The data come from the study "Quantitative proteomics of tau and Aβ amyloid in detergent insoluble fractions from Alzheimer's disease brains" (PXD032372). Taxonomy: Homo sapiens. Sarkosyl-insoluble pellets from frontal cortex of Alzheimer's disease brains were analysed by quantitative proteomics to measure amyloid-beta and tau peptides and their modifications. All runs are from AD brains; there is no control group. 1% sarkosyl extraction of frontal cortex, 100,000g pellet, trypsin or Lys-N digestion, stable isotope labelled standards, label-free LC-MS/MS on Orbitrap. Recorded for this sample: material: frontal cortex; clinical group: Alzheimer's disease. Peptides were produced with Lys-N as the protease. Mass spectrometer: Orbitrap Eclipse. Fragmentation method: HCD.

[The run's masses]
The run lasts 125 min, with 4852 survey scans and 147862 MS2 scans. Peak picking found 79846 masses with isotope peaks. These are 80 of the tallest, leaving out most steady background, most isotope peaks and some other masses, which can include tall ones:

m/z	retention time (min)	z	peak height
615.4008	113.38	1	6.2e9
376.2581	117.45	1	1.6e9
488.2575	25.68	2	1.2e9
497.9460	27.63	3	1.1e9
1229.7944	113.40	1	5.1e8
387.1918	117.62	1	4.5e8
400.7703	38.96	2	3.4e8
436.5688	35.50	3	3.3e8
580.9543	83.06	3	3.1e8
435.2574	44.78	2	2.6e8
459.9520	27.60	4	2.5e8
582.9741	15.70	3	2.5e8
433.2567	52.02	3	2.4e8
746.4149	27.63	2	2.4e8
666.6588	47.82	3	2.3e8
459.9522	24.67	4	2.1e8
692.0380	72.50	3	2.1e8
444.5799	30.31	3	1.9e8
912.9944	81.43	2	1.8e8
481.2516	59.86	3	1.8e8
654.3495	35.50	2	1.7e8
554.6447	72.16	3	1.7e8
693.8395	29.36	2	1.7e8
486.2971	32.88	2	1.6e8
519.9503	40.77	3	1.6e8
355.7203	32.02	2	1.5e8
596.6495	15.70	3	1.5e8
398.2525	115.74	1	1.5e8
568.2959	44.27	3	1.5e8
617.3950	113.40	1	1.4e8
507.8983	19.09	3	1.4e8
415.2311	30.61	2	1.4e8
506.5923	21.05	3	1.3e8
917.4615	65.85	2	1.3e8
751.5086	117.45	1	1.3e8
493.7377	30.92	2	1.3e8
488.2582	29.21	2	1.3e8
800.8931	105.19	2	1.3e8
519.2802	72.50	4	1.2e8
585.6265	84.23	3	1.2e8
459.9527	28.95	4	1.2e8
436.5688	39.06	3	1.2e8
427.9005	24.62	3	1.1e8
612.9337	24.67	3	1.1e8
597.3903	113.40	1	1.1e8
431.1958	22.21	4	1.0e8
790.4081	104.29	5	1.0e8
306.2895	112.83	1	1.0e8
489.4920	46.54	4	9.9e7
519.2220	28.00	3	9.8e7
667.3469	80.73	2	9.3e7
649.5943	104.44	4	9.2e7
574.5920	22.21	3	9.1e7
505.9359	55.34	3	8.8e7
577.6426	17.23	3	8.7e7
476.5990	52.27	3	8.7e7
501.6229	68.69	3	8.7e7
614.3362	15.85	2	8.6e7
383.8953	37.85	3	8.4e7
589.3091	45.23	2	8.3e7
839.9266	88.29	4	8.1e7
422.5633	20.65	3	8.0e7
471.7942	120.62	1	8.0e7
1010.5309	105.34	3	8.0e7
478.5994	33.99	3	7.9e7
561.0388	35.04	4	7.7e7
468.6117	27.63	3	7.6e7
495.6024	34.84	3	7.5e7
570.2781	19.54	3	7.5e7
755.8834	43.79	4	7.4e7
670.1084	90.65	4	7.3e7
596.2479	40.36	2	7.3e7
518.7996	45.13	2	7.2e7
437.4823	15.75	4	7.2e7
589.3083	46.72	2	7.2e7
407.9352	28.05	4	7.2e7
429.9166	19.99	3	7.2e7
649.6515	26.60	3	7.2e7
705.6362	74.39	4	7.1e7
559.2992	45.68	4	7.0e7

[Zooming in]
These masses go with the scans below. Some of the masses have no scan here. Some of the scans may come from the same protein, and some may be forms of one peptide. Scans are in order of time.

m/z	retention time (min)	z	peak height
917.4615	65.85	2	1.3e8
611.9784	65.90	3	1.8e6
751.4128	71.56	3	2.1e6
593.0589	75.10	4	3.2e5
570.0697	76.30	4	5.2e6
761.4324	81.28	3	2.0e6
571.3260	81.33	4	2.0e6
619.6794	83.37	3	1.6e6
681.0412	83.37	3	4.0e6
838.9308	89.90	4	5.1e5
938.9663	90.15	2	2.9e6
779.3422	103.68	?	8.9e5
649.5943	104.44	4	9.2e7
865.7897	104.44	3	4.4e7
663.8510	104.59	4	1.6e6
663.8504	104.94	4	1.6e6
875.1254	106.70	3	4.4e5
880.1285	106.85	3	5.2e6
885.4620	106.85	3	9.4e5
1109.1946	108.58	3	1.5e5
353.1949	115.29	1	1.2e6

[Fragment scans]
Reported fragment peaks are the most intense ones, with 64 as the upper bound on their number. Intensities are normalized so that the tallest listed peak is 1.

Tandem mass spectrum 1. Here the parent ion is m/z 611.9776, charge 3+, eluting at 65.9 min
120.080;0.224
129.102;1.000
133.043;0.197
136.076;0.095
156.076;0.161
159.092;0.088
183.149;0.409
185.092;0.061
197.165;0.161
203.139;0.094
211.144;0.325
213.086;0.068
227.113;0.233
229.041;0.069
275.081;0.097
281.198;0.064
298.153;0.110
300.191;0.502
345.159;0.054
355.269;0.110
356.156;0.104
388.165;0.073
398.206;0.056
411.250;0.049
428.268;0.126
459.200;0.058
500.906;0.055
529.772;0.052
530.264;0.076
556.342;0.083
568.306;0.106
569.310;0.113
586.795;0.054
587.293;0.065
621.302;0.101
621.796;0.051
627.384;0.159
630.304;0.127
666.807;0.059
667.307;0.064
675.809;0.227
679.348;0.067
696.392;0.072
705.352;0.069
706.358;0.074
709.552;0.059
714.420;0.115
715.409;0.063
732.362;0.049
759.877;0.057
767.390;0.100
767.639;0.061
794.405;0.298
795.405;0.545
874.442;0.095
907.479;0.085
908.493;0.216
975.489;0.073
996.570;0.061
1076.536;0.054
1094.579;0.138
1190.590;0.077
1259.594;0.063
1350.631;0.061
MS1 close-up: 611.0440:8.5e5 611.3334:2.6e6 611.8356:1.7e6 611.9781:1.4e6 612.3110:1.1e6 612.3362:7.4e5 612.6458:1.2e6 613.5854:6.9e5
Sequence: KIISNASC[+57.0215]TTNC[+57.0215]LAPLA, confident
From: Glyceraldehyde-3-phosphate dehydrogenase (GAPDH, P04406)
Matched peaks:
| m/z | ion |
|---|---|
| 203.14 | y2+ |
| 300.19 | y3+ |
| 355.27 | b3+ |
| 556.34 | b5+ |
| 627.38 | b6+ |
| 714.42 | b7+ |
| 874.44 | b8+ |
| 975.49 | b9+ |
| 1076.54 | b10+ |
| 1190.59 | b11+ |
| 1350.63 | b12+ |
| 675.81 | b12++ |
| 732.36 | b13++ |
| 696.39 | b7-H2O+ |
| 529.77 | b10-H2O++ |
| 530.26 | b10-NH3++ |
| 586.80 | b11-H2O++ |
| 587.29 | b11-NH3++ |
| 666.81 | b12-H2O++ |
| 667.31 | b12-NH3++ |
| 345.16 | internal-C[+57.0215]LA |
| 388.17 | internal-NC[+57.0215]L |
| 459.20 | internal-NC[+57.0215]LA |
| 133.04 | immonium C(cam) |
Further peaks fit a co-eluting peptide: KWLPELVEHA, 2+, precursor 611.33. Ions: y2+ 227.11, y3+ 356.16, b3+ 428.27, y5+ 568.31, y7+ 794.41

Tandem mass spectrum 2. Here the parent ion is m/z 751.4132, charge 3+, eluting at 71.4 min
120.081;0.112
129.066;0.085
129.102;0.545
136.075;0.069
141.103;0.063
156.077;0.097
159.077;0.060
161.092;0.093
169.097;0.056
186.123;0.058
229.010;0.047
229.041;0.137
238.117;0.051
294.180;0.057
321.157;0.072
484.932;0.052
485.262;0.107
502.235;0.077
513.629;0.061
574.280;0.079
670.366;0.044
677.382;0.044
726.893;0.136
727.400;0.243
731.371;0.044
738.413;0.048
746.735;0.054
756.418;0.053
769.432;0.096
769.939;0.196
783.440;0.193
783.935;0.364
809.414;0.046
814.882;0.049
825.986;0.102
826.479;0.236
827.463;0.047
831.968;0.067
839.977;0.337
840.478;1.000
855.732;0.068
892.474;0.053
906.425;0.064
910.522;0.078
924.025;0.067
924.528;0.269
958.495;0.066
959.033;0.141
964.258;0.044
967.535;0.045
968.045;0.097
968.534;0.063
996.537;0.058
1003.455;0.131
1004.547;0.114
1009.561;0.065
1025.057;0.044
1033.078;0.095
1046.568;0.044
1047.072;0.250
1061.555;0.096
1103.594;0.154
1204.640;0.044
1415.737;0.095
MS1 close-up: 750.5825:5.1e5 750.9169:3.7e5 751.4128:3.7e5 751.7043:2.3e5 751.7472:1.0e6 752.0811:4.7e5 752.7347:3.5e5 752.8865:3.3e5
Sequence: GKLWRDGRGALQNIIPASTGAA, likely; or [+57.0215]-KLWRDGRGALQNIIPASTGAA, unlikely
Matched peaks (best match):
| m/z | ion |
|---|---|
| 161.09 | y2+ |
| 574.28 | y7+ |
| 186.12 | b2+ |
| 756.42 | b6+ |
| 726.89 | b13++ |
| 783.44 | b14++ |
| 839.98 | b15++ |
| 924.03 | b17++ |
| 967.54 | b18++ |
| 1046.57 | b20++ |
| 1025.06 | y20-H2O++ |
| 169.10 | b2-NH3+ |
| 141.10 | b3-H2O++ |
| 738.41 | b6-H2O+ |
| 959.03 | b18-NH3++ |
| 1009.56 | b19-NH3++ |
| 783.94 | b14++ iso1 |
| 968.05 | b18++ iso1 |

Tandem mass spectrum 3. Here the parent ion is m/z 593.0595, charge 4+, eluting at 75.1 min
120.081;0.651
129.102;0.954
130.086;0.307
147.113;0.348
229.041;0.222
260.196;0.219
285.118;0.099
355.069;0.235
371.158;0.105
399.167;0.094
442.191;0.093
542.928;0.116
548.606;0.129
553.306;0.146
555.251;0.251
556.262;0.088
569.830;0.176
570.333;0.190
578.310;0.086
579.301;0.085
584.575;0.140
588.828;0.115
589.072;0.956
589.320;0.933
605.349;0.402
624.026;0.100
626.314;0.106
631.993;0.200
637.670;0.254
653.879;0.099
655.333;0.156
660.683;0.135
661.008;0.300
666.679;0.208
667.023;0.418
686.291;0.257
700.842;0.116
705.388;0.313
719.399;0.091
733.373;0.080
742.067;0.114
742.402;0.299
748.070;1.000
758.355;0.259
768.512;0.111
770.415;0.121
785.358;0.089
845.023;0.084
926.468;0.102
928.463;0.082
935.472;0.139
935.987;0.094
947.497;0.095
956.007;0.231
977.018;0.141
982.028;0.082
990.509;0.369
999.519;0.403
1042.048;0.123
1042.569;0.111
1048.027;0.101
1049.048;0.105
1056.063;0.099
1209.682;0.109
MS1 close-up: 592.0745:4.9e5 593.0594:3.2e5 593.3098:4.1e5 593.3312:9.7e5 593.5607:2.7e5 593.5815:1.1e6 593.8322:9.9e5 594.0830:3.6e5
Sequence: KRVIISAPSADAPMFVMGVNHE, probable
From: Glyceraldehyde-3-phosphate dehydrogenase (GAPDH, P04406)
Matched peaks:
| m/z | ion |
|---|---|
| 285.12 | y2+ |
| 399.17 | y3+ |
| 555.25 | y5+ |
| 686.29 | y6+ |
| 785.36 | y7+ |
| 768.51 | b7+ |
| 569.83 | b11++ |
| 1209.68 | b12+ |
| 605.35 | b12++ |
| 653.88 | b13++ |
| 719.40 | b14++ |
| 977.02 | b19-H2O++ |
| 120.08 | immonium F |
| 570.33 | b11++ iso1 |

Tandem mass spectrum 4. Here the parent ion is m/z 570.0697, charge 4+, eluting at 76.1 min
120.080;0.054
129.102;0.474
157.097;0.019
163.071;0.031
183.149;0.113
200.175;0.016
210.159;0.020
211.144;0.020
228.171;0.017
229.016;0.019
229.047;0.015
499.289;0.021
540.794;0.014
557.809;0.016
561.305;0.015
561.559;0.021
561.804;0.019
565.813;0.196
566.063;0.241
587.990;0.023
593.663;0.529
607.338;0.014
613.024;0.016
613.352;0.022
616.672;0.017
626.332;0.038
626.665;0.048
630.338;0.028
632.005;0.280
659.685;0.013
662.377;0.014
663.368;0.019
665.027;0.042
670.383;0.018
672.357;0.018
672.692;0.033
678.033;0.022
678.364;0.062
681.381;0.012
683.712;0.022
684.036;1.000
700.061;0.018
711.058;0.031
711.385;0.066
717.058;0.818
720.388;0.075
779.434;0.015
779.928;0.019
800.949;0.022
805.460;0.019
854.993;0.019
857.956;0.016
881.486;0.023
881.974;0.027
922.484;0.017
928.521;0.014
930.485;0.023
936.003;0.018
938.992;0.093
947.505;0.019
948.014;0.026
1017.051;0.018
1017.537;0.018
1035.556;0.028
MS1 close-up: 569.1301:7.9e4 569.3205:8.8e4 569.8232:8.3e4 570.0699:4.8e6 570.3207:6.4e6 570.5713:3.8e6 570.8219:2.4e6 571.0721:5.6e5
Sequence: KVGVN[+0.9840]GFGRIGRLVTRAAFNSG, probable
From: Glyceraldehyde-3-phosphate dehydrogenase (GAPDH, P04406)
Matched peaks:
| m/z | ion |
|---|---|
| 163.07 | y2+ |
| 1035.56 | y10+ |
| 681.38 | y13++ |
| 593.66 | y17+++ |
| 947.51 | y18++ |
| 632.01 | y18+++ |
| 665.03 | y19+++ |
| 684.04 | y20+++ |
| 717.06 | y21+++ |
| 228.17 | b2+ |
| 499.29 | b5+ |
| 1017.54 | y10-H2O+ |
| 779.43 | y15-NH3++ |
| 938.99 | y18-NH3++ |
| 210.16 | b2-H2O+ |
| 211.14 | b2-NH3+ |
| 200.18 | a2+ |
| 565.81 | precursor-NH3++++ |
| 129.10 | internal-VG-CO |
| 157.10 | internal-VG |
| 120.08 | immonium F |
| 566.06 | precursor-NH3++++ iso1 |
| 948.01 | y18++ iso1 |

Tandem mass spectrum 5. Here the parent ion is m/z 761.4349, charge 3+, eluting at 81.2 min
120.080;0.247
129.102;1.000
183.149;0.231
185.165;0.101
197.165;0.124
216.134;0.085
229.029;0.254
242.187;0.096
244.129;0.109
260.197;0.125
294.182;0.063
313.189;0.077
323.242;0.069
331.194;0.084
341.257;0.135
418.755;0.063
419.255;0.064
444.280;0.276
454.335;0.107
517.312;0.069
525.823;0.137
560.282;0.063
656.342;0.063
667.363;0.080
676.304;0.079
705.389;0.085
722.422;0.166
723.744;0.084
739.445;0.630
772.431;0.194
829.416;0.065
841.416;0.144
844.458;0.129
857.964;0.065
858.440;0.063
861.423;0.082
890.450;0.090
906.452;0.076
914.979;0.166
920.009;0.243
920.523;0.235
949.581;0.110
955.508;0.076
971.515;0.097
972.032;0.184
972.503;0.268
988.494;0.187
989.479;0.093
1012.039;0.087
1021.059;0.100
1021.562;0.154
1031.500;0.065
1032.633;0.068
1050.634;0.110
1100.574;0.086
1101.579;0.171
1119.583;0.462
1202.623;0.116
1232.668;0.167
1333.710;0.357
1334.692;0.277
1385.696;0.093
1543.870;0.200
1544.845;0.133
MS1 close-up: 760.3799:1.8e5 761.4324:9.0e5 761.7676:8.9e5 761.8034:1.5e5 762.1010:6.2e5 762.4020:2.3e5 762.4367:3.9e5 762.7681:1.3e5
Sequence: KLVINGNPITIFQERDPSKI, confident
From: Glyceraldehyde-3-phosphate dehydrogenase (GAPDH, P04406)
Matched peaks:
| m/z | ion |
|---|---|
| 260.20 | y2+ |
| 444.28 | y4+ |
| 844.46 | y7+ |
| 972.50 | y8+ |
| 1119.58 | y9+ |
| 1232.67 | y10+ |
| 1333.71 | y11+ |
| 667.36 | y11++ |
| 1543.87 | y13+ |
| 772.43 | y13++ |
| 857.96 | y15++ |
| 914.98 | y16++ |
| 971.52 | y17++ |
| 1021.06 | y18++ |
| 242.19 | b2+ |
| 341.26 | b3+ |
| 454.34 | b4+ |
| 739.45 | b7+ |
| 418.76 | b8++ |
| 949.58 | b9+ |
| 1050.63 | b10+ |
| 525.82 | b10++ |
| 920.01 | b16++ |
| 1012.04 | b18++ |
| 1101.58 | y9-H2O+ |
| 906.45 | y16-NH3++ |
| 323.24 | b3-H2O+ |
| 722.42 | b7-NH3+ |
| 1032.63 | b10-H2O+ |
| 517.31 | b10-NH3++ |
| 216.13 | internal-SK |
| 313.19 | internal-PSK |
| 120.08 | immonium F |
| 419.26 | b8++ iso1 |
| 1021.56 | y18++ iso1 |

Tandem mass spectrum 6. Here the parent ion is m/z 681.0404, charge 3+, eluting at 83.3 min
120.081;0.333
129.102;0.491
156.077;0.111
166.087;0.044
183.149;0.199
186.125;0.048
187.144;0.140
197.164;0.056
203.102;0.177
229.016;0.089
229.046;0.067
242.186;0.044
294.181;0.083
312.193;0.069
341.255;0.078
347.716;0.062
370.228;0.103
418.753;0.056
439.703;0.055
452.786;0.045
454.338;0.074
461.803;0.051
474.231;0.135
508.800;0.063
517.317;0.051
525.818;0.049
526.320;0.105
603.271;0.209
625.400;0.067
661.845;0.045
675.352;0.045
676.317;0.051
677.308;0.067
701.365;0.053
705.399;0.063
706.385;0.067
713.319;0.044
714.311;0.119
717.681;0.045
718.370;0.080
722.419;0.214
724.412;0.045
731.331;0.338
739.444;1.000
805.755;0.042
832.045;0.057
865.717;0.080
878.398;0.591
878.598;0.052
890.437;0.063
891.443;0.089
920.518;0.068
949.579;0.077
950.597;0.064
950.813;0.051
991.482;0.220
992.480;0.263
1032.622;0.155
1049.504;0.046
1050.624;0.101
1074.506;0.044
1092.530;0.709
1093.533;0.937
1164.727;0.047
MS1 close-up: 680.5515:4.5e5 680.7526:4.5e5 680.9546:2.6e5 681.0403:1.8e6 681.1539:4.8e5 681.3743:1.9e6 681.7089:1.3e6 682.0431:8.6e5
Compared with scan 5, the neutral mass is about 241.18 Da lighter. Recurring here: scan 5's b2+, b3+, b4+, b7+, b8++, b9+, b10+ and b10++. Moved by the same mass: scan 5's y4+ to 203.10 (y2+ here), y7+ to 603.27 (y5+ here), y8+ to 731.33 (y6+ here), y9+ to 878.40 (y7+ here), y10+ to 991.48 (y8+ here).
Sequence: KLVINGNPITIFQERDPS, confident
From: Glyceraldehyde-3-phosphate dehydrogenase (GAPDH, P04406)
Matched peaks:
| m/z | ion |
|---|---|
| 203.10 | y2+ |
| 474.23 | y4+ |
| 603.27 | y5+ |
| 731.33 | y6+ |
| 878.40 | y7+ |
| 439.70 | y7++ |
| 991.48 | y8+ |
| 1092.53 | y9+ |
| 242.19 | b2+ |
| 341.26 | b3+ |
| 454.34 | b4+ |
| 625.40 | b6+ |
| 739.44 | b7+ |
| 370.23 | b7++ |
| 418.75 | b8++ |
| 949.58 | b9+ |
| 1050.62 | b10+ |
| 525.82 | b10++ |
| 713.32 | y6-H2O+ |
| 722.42 | b7-NH3+ |
| 1032.62 | b10-H2O+ |
| 294.18 | internal-PIT-H2O |
| 312.19 | internal-PIT |
| 120.08 | immonium F |
| 992.48 | y8+ iso1 |
| 1093.53 | y9+ iso1 |

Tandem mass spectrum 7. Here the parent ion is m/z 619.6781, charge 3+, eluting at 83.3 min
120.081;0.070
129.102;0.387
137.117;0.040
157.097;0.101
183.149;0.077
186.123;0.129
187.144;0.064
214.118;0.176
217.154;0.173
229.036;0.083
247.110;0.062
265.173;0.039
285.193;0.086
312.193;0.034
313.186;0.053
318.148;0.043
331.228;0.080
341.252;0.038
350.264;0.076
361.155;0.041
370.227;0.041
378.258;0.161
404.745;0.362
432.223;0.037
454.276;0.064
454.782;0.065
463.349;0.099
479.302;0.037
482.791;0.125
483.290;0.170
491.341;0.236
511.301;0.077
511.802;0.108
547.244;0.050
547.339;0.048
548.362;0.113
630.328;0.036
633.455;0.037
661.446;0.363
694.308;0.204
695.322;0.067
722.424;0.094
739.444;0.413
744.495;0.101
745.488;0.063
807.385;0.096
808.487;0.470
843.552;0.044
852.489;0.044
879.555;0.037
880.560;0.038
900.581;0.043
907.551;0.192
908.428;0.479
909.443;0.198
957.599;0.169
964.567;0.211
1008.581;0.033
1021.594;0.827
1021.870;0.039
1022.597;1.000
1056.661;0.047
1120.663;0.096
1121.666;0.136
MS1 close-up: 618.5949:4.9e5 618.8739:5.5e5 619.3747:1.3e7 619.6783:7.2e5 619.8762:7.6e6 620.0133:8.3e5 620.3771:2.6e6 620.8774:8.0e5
Relative to scan 6, this peptide measures about 184.09 Da lighter. The two peak together, so the shorter may have broken off the longer in the ion source. The peaks in common include scan 6's b3+, b7+ and b7++. Moved by the same mass: scan 6's y6+ to 547.24 (y4+ here), y7+ to 694.31 (y5+ here), y8+ to 807.39 (y6+ here), y9+ to 908.43 (y7+ here).
Sequence: KLVINGNPITIFQERD, probable
From: Glyceraldehyde-3-phosphate dehydrogenase (GAPDH, P04406)
Matched peaks:
| m/z | ion |
|---|---|
| 547.24 | y4+ |
| 694.31 | y5+ |
| 807.39 | y6+ |
| 908.43 | y7+ |
| 341.25 | b3+ |
| 739.44 | b7+ |
| 370.23 | b7++ |
| 722.42 | b7-NH3+ |
| 120.08 | immonium F |

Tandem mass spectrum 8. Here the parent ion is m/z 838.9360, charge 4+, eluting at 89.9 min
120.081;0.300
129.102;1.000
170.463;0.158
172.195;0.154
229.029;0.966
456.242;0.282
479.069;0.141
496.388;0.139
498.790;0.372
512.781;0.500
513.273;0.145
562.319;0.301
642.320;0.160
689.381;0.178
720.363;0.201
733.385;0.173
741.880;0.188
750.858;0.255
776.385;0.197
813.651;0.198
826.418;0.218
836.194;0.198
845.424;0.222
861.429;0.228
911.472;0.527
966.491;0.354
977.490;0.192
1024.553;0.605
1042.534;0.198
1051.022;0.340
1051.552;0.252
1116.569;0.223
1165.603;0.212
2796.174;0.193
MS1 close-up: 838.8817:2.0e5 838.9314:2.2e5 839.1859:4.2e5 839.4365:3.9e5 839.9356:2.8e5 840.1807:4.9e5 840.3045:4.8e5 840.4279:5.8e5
Sequence: KVIHDNFGIVEGLM[+15.9949]TTVHAITATQKTVDGPSG, possible
From: Glyceraldehyde-3-phosphate dehydrogenase (GAPDH, P04406), if the peptide is right
Matched peaks:
| m/z | ion |
|---|---|
| 741.88 | y15++ |
| 1051.02 | y21++ |
| 1042.53 | y30+++ |
| 911.47 | b8+ |
| 456.24 | b8++ |
| 1024.55 | b9+ |
| 512.78 | b9++ |
| 562.32 | b10++ |
| 689.38 | b6-H2O+ |
| 120.08 | immonium F |

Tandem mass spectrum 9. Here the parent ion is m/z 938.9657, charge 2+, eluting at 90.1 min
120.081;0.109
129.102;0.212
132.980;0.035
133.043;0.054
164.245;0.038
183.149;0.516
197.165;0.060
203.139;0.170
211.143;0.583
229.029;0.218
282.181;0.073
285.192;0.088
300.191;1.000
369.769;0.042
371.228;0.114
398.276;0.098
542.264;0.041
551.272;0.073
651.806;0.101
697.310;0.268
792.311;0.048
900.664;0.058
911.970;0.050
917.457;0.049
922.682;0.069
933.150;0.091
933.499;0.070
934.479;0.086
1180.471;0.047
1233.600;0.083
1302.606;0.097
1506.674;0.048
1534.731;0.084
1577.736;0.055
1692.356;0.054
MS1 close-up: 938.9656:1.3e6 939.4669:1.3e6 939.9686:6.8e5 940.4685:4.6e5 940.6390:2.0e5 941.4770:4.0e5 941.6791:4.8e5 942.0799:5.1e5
Against scan 1, the neutral mass is about 43.01 Da heavier. The peaks in common include scan 1's y2+ and y3+. Shifted by that mass, divided by the ion's charge: that scan's b3+ to 398.28, b8+ to 917.46, b11+ to 1233.60, b12++ to 697.31.
Sequence: [+43.0058]-KIISNASC[+57.0215]TTNC[+57.0215]LAPLA, possible; or K[+43.0058]IISNASC[+57.0215]TTNC[+57.0215]LAPLA, unlikely
From: Glyceraldehyde-3-phosphate dehydrogenase (GAPDH, P04406), if the peptide is right
Matched peaks (best match):
| m/z | ion |
|---|---|
| 203.14 | y2+ |
| 300.19 | y3+ |
| 371.23 | y4+ |
| 285.19 | b2+ |
| 398.28 | b3+ |
| 917.46 | b8+ |
| 1233.60 | b11+ |
| 697.31 | b12++ |
| 1577.74 | b14+ |
| 282.18 | y3-H2O+ |
| 551.27 | b10-H2O++ |
| 183.15 | internal-PL-CO |
| 211.14 | internal-PL |
| 133.04 | immonium C(cam) |

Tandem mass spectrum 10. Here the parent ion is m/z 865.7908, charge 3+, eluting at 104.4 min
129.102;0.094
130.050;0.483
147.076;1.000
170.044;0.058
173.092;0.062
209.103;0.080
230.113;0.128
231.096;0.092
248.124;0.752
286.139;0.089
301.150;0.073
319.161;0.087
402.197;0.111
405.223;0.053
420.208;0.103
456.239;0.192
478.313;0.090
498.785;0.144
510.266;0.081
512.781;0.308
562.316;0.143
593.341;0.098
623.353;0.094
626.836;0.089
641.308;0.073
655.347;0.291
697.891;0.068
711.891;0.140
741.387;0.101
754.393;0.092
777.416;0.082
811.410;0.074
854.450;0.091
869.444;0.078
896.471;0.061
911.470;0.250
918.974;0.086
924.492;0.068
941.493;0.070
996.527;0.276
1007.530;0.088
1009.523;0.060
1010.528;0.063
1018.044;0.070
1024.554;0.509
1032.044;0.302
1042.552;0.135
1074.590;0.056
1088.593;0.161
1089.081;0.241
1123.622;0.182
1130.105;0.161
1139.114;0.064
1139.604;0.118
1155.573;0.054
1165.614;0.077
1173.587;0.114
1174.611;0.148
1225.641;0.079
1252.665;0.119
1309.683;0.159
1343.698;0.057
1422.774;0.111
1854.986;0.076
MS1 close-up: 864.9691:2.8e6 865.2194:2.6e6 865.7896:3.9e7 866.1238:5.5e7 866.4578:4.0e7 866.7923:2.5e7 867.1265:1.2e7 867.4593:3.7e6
Sequence: KVIHDNFGIVEGLMTTVHAITATQ, confident
From: Glyceraldehyde-3-phosphate dehydrogenase (GAPDH, P04406)
Matched peaks:
| m/z | ion |
|---|---|
| 147.08 | y1+ |
| 248.12 | y2+ |
| 319.16 | y3+ |
| 420.21 | y4+ |
| 741.39 | y7+ |
| 1042.55 | y10+ |
| 1173.59 | y11+ |
| 1343.70 | y13+ |
| 478.31 | b4+ |
| 593.34 | b5+ |
| 854.45 | b7+ |
| 911.47 | b8+ |
| 456.24 | b8++ |
| 1024.55 | b9+ |
| 512.78 | b9++ |
| 1123.62 | b10+ |
| 562.32 | b10++ |
| 1252.67 | b11+ |
| 626.84 | b11++ |
| 1309.68 | b12+ |
| 655.35 | b12++ |
| 1422.77 | b13+ |
| 711.89 | b13++ |
| 777.42 | b14++ |
| 1854.99 | b17+ |
| 996.53 | b18++ |
| 1032.04 | b19++ |
| 1139.11 | b21++ |
| 130.05 | y1-NH3+ |
| 230.11 | y2-H2O+ |
| 231.10 | y2-NH3+ |
| 301.15 | y3-H2O+ |
| 402.20 | y4-H2O+ |
| 1155.57 | y11-H2O+ |
| 1007.53 | b9-NH3+ |
| 869.44 | b16-H2O++ |
| 1130.11 | b21-H2O++ |
| 1165.61 | b22-H2O++ |
| 173.09 | internal-TA |
| 209.10 | internal-HA |
| 286.14 | internal-VEG |

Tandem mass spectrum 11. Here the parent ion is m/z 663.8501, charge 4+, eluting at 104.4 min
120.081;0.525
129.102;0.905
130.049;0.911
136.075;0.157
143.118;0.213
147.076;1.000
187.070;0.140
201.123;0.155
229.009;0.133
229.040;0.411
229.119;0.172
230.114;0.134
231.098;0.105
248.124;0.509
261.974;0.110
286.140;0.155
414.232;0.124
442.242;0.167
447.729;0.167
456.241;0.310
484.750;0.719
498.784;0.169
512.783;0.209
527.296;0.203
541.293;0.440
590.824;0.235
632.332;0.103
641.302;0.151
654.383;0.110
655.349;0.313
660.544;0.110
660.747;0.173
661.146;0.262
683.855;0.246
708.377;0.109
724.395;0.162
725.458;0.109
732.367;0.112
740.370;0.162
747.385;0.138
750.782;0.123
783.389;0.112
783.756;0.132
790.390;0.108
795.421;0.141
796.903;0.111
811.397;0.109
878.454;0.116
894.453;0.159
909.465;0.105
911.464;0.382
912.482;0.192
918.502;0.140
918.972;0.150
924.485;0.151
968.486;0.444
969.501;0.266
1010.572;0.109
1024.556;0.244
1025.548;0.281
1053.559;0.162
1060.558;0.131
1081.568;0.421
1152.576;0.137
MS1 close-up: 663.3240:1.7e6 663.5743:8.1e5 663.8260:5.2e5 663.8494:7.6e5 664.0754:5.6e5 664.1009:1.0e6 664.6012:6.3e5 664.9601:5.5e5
Sequence: KVIH[+57.0215]DNFGIVEGLMTTVHAITATQ, unlikely; or KVIHD[+57.0215]NFGIVEGLMTTVHAITATQ, unlikely
From: Glyceraldehyde-3-phosphate dehydrogenase (GAPDH, P04406), if the peptide is right
Matched peaks (best match):
| m/z | ion |
|---|---|
| 147.08 | y1+ |
| 248.12 | y2+ |
| 911.46 | b7+ |
| 456.24 | b7++ |
| 968.49 | b8+ |
| 484.75 | b8++ |
| 1081.57 | b9+ |
| 541.29 | b9++ |
| 590.82 | b10++ |
| 655.35 | b11++ |
| 683.86 | b12++ |
| 1060.56 | b19++ |
| 130.05 | y1-NH3+ |
| 230.11 | y2-H2O+ |
| 231.10 | y2-NH3+ |
| 924.49 | y9-NH3+ |
| 1024.56 | y10-H2O+ |
| 512.78 | y10-H2O++ |
| 747.39 | b6-NH3+ |
| 894.45 | b7-NH3+ |
| 447.73 | b7-NH3++ |
| 796.90 | b14-H2O++ |
| 187.07 | internal-EG |
| 201.12 | internal-TV |
| 229.12 | internal-VE |
| 286.14 | internal-VEG |
| 120.08 | immonium F |

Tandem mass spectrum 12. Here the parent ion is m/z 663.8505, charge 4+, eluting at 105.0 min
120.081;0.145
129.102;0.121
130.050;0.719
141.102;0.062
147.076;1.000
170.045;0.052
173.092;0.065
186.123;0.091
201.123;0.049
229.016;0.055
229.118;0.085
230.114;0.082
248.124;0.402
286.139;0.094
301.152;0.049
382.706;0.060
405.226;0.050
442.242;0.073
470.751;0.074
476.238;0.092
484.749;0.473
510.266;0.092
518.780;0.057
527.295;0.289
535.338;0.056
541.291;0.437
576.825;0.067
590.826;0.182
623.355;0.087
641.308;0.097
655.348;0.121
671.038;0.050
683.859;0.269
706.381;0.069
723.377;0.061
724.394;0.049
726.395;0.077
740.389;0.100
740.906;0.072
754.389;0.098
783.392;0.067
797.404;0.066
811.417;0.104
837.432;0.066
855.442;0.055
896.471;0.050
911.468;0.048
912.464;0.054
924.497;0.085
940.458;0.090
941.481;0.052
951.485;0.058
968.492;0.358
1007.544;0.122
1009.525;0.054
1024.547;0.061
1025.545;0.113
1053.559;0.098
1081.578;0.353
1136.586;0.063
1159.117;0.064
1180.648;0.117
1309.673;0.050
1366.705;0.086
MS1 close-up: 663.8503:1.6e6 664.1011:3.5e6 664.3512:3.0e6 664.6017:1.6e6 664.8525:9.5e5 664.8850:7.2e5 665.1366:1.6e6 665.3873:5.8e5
Sequence: [+57.0215]-KVIHDNFGIVEGLMTTVHAITATQ, possible; or KVIH[+57.0215]DNFGIVEGLMTTVHAITATQ, unlikely; or K[+57.0215]VIHDNFGIVEGLMTTVHAITATQ, unlikely
From: Glyceraldehyde-3-phosphate dehydrogenase (GAPDH, P04406)
Matched peaks (best match):
| m/z | ion |
|---|---|
| 147.08 | y1+ |
| 248.12 | y2+ |
| 186.12 | b1+ |
| 535.34 | b4+ |
| 382.71 | b6++ |
| 911.47 | b7+ |
| 968.49 | b8+ |
| 484.75 | b8++ |
| 1081.58 | b9+ |
| 541.29 | b9++ |
| 1180.65 | b10+ |
| 590.83 | b10++ |
| 1309.67 | b11+ |
| 655.35 | b11++ |
| 1366.71 | b12+ |
| 683.86 | b12++ |
| 130.05 | y1-NH3+ |
| 230.11 | y2-H2O+ |
| 301.15 | y3-H2O+ |
| 723.38 | y7-H2O+ |
| 1024.55 | y10-H2O+ |
| 476.24 | b8-NH3++ |
| 797.40 | b14-NH3++ |
| 173.09 | internal-TA |
| 201.12 | internal-TV |
| 229.12 | internal-VE |
| 286.14 | internal-VEG |
| 120.08 | immonium F |
| 912.46 | b7+ iso1 |

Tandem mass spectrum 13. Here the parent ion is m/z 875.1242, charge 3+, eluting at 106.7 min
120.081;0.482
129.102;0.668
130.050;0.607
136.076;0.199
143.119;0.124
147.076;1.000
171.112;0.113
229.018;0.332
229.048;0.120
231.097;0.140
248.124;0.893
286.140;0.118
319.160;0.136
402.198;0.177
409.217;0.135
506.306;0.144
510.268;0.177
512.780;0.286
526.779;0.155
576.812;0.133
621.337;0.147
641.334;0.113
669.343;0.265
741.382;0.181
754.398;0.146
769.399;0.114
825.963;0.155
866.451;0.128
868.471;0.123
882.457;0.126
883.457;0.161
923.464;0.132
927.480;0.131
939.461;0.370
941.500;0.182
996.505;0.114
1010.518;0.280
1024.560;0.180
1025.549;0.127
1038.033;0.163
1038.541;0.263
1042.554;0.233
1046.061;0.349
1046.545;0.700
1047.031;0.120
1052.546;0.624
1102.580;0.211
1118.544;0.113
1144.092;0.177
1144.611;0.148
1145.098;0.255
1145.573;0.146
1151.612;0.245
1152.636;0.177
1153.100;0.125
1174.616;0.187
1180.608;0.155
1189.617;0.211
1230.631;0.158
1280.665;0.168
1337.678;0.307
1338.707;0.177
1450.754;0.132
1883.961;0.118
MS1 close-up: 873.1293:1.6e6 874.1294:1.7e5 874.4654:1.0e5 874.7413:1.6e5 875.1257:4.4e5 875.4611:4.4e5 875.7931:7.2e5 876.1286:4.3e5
Sequence: K[+27.9949]VIHDNFGIVEGLMTTVHAITATQ, unlikely; or [+27.9949]-KVIHDNFGIVEGLMTTVHAITATQ, unlikely
From: Glyceraldehyde-3-phosphate dehydrogenase (GAPDH, P04406), if the peptide is right
Matched peaks (best match):
| m/z | ion |
|---|---|
| 147.08 | y1+ |
| 248.12 | y2+ |
| 319.16 | y3+ |
| 741.38 | y7+ |
| 941.50 | y9+ |
| 1042.55 | y10+ |
| 506.31 | b4+ |
| 621.34 | b5+ |
| 882.46 | b7+ |
| 939.46 | b8+ |
| 1052.55 | b9+ |
| 526.78 | b9++ |
| 1151.61 | b10+ |
| 1280.67 | b11+ |
| 1337.68 | b12+ |
| 669.34 | b12++ |
| 1450.75 | b13+ |
| 1010.52 | b18++ |
| 1102.58 | b20++ |
| 1153.10 | b21++ |
| 130.05 | y1-NH3+ |
| 231.10 | y2-NH3+ |
| 402.20 | y4-H2O+ |
| 512.78 | y10-H2O++ |
| 883.46 | b16-H2O++ |
| 1144.09 | b21-H2O++ |
| 1230.63 | b23-NH3++ |
| 129.10 | a1+ |
| 1024.56 | a9+ |
| 143.12 | internal-GI-CO |
| 171.11 | internal-GI |
| 286.14 | internal-VEG |
| 409.22 | internal-TVHA |
| 120.08 | immonium F |

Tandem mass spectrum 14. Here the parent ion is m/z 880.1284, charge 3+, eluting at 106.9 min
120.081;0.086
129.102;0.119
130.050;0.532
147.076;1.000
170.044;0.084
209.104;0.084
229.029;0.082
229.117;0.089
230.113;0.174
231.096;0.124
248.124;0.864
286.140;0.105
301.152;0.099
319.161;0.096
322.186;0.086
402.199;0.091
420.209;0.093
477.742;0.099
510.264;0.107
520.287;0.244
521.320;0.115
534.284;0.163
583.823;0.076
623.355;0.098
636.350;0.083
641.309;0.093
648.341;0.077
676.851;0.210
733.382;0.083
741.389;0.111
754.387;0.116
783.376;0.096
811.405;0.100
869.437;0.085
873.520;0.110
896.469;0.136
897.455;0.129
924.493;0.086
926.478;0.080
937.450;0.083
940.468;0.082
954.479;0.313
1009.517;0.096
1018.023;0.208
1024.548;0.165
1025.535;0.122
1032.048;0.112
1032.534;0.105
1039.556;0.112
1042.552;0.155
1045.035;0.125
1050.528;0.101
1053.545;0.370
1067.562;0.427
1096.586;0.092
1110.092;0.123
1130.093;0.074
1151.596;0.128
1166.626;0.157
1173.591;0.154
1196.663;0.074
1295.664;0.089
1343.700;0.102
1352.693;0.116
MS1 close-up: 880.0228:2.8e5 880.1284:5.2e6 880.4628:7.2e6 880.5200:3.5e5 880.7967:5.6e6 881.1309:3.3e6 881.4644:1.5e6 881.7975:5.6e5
Compared with scan 10, the neutral mass is about 43.01 Da heavier. Shared peaks include that scan's y1+, y2+, y3+, y4+, y7+, y10+, y11+ and y13+. Shifted by that mass, divided by the ion's charge: scan 10's b4+ to 521.32, b5+ to 636.35, b7+ to 897.46, b8+ to 954.48, b8++ to 477.74.
Sequence: [+43.0058]-KVIHDNFGIVEGLMTTVHAITATQ, likely; or K[+43.0058]VIHDNFGIVEGLMTTVHAITATQ, unlikely
From: Glyceraldehyde-3-phosphate dehydrogenase (GAPDH, P04406)
Matched peaks (best match):
| m/z | ion |
|---|---|
| 147.08 | y1+ |
| 248.12 | y2+ |
| 319.16 | y3+ |
| 420.21 | y4+ |
| 741.39 | y7+ |
| 1042.55 | y10+ |
| 1173.59 | y11+ |
| 1343.70 | y13+ |
| 521.32 | b4+ |
| 636.35 | b5+ |
| 897.46 | b7+ |
| 954.48 | b8+ |
| 477.74 | b8++ |
| 1067.56 | b9+ |
| 534.28 | b9++ |
| 1166.63 | b10+ |
| 583.82 | b10++ |
| 1295.66 | b11+ |
| 648.34 | b11++ |
| 1352.69 | b12+ |
| 676.85 | b12++ |
| 1018.02 | b18++ |
| 1053.55 | b19++ |
| 1110.09 | b20++ |
| 130.05 | y1-NH3+ |
| 230.11 | y2-H2O+ |
| 231.10 | y2-NH3+ |
| 301.15 | y3-H2O+ |
| 402.20 | y4-H2O+ |
| 1024.55 | y10-H2O+ |
| 937.45 | b8-NH3+ |
| 1050.53 | b9-NH3+ |
| 1009.52 | b18-NH3++ |
| 1045.04 | b19-NH3++ |
| 1151.60 | b21-H2O++ |
| 926.48 | a8+ |
| 209.10 | internal-HA |
| 229.12 | internal-VE |
| 286.14 | internal-VEG |
| 322.19 | internal-HAI |
| 120.08 | immonium F |

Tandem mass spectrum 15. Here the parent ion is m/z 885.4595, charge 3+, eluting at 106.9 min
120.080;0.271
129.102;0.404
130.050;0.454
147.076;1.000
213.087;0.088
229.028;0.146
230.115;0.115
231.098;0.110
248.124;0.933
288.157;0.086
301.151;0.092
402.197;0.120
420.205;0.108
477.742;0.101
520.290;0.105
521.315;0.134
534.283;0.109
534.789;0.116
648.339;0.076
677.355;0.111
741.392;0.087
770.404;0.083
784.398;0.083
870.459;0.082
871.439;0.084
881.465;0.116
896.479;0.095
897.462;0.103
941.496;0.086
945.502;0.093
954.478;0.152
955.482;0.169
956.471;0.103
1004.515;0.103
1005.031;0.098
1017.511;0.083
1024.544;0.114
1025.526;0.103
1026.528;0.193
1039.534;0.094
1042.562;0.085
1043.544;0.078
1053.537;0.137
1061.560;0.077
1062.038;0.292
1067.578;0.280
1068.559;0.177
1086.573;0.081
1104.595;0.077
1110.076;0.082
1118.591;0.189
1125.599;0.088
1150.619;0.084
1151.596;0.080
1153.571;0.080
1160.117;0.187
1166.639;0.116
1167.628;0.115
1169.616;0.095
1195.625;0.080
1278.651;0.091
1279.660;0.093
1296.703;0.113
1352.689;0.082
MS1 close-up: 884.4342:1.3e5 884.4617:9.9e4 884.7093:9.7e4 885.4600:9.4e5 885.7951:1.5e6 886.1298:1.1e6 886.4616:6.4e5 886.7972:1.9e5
Sequence: [+43.0058]-KVIHDNFGIVEGLM[+15.9949]TTVHAITATQ, possible; or K[+43.0058]VIHDNFGIVEGLM[+15.9949]TTVHAITATQ, unlikely
From: Glyceraldehyde-3-phosphate dehydrogenase (GAPDH, P04406), if the peptide is right
Matched peaks (best match):
| m/z | ion |
|---|---|
| 147.08 | y1+ |
| 248.12 | y2+ |
| 420.21 | y4+ |
| 741.39 | y7+ |
| 941.50 | y9+ |
| 1042.56 | y10+ |
| 521.32 | b4+ |
| 897.46 | b7+ |
| 954.48 | b8+ |
| 477.74 | b8++ |
| 1067.58 | b9+ |
| 534.28 | b9++ |
| 1166.64 | b10+ |
| 648.34 | b11++ |
| 1352.69 | b12+ |
| 1061.56 | b19++ |
| 130.05 | y1-NH3+ |
| 230.12 | y2-H2O+ |
| 231.10 | y2-NH3+ |
| 301.15 | y3-H2O+ |
| 402.20 | y4-H2O+ |
| 1024.54 | y10-H2O+ |
| 1025.53 | y10-NH3+ |
| 870.46 | y17-H2O++ |
| 1278.65 | b11-NH3+ |
| 1017.51 | b18-NH3++ |
| 1195.63 | b22-NH3++ |
| 120.08 | immonium F |
| 534.79 | b9++ iso1 |
| 955.48 | b8+ iso1 |
| 1279.66 | b11-NH3+ iso1 |

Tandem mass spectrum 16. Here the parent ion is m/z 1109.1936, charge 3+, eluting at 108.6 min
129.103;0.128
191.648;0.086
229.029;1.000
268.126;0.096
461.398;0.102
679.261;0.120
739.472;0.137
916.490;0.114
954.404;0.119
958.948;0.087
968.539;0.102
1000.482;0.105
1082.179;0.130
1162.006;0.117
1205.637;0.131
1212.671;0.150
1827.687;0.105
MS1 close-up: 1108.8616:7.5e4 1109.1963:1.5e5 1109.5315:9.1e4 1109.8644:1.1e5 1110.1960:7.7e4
Sequence: KVDIVAINDPFIDLNYM[+15.9949]VYMFQYDSTHG via the M+1 peak, unlikely; or KVDIVAINDPFIDLNYMVYM[+15.9949]FQYDSTHG via the M+1 peak, unlikely
From: Glyceraldehyde-3-phosphate dehydrogenase (GAPDH, P04406), if the peptide is right
Matched peaks (best match):
| m/z | ion |
|---|---|
| 679.26 | y6+ |
| 954.40 | y8+ |
| 739.47 | b7+ |
| 968.54 | b9+ |
| 1212.67 | b11+ |

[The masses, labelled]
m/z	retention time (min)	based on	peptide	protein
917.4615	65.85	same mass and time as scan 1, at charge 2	KIISNASC[+57.0215]TTNC[+57.0215]LAPLA	GAPDH
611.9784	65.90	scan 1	KIISNASC[+57.0215]TTNC[+57.0215]LAPLA	GAPDH
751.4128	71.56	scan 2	GKLWRDGRGALQNIIPASTGAA (uncertain)	-
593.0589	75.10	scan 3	KRVIISAPSADAPMFVMGVNHE	GAPDH
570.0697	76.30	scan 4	KVGVN[+0.9840]GFGRIGRLVTRAAFNSG	GAPDH
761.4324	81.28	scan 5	KLVINGNPITIFQERDPSKI	GAPDH
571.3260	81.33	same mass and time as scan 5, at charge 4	KLVINGNPITIFQERDPSKI	GAPDH
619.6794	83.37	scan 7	KLVINGNPITIFQERD	GAPDH
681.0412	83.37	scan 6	KLVINGNPITIFQERDPS	GAPDH
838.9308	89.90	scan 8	KVIHDNFGIVEGLM[+15.9949]TTVHAITATQKTVDGPSG (uncertain)	GAPDH, if the peptide is right
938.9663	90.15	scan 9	[+43.0058]-KIISNASC[+57.0215]TTNC[+57.0215]LAPLA (uncertain)	GAPDH, if the peptide is right
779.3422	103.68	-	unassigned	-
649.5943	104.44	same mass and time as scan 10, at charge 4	KVIHDNFGIVEGLMTTVHAITATQ	GAPDH
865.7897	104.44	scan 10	KVIHDNFGIVEGLMTTVHAITATQ	GAPDH
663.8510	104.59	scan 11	KVIH[+57.0215]DNFGIVEGLMTTVHAITATQ (only a guess)	GAPDH, if the peptide is right
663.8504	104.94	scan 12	[+57.0215]-KVIHDNFGIVEGLMTTVHAITATQ (site uncertain)	GAPDH
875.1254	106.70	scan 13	K[+27.9949]VIHDNFGIVEGLMTTVHAITATQ (only a guess)	GAPDH, if the peptide is right
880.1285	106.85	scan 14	[+43.0058]-KVIHDNFGIVEGLMTTVHAITATQ (site uncertain)	GAPDH
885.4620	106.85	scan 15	[+43.0058]-KVIHDNFGIVEGLM[+15.9949]TTVHAITATQ (only a guess)	GAPDH, if the peptide is right
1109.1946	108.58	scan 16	KVDIVAINDPFIDLNYM[+15.9949]VYMFQYDSTHG via the M+1 peak (only a guess)	GAPDH, if the peptide is right
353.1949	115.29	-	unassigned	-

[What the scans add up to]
- Scans 1, 3, 4, 5, 6, 7, 10, 12 and 14: 7 peptides of Glyceraldehyde-3-phosphate dehydrogenase (GAPDH, P04406). These scans cover residues 5-26, 66-85, 117-138 and 145-185 of its 335 residues. Scans 8, 9, 11, 13, 15 and 16 may belong here too.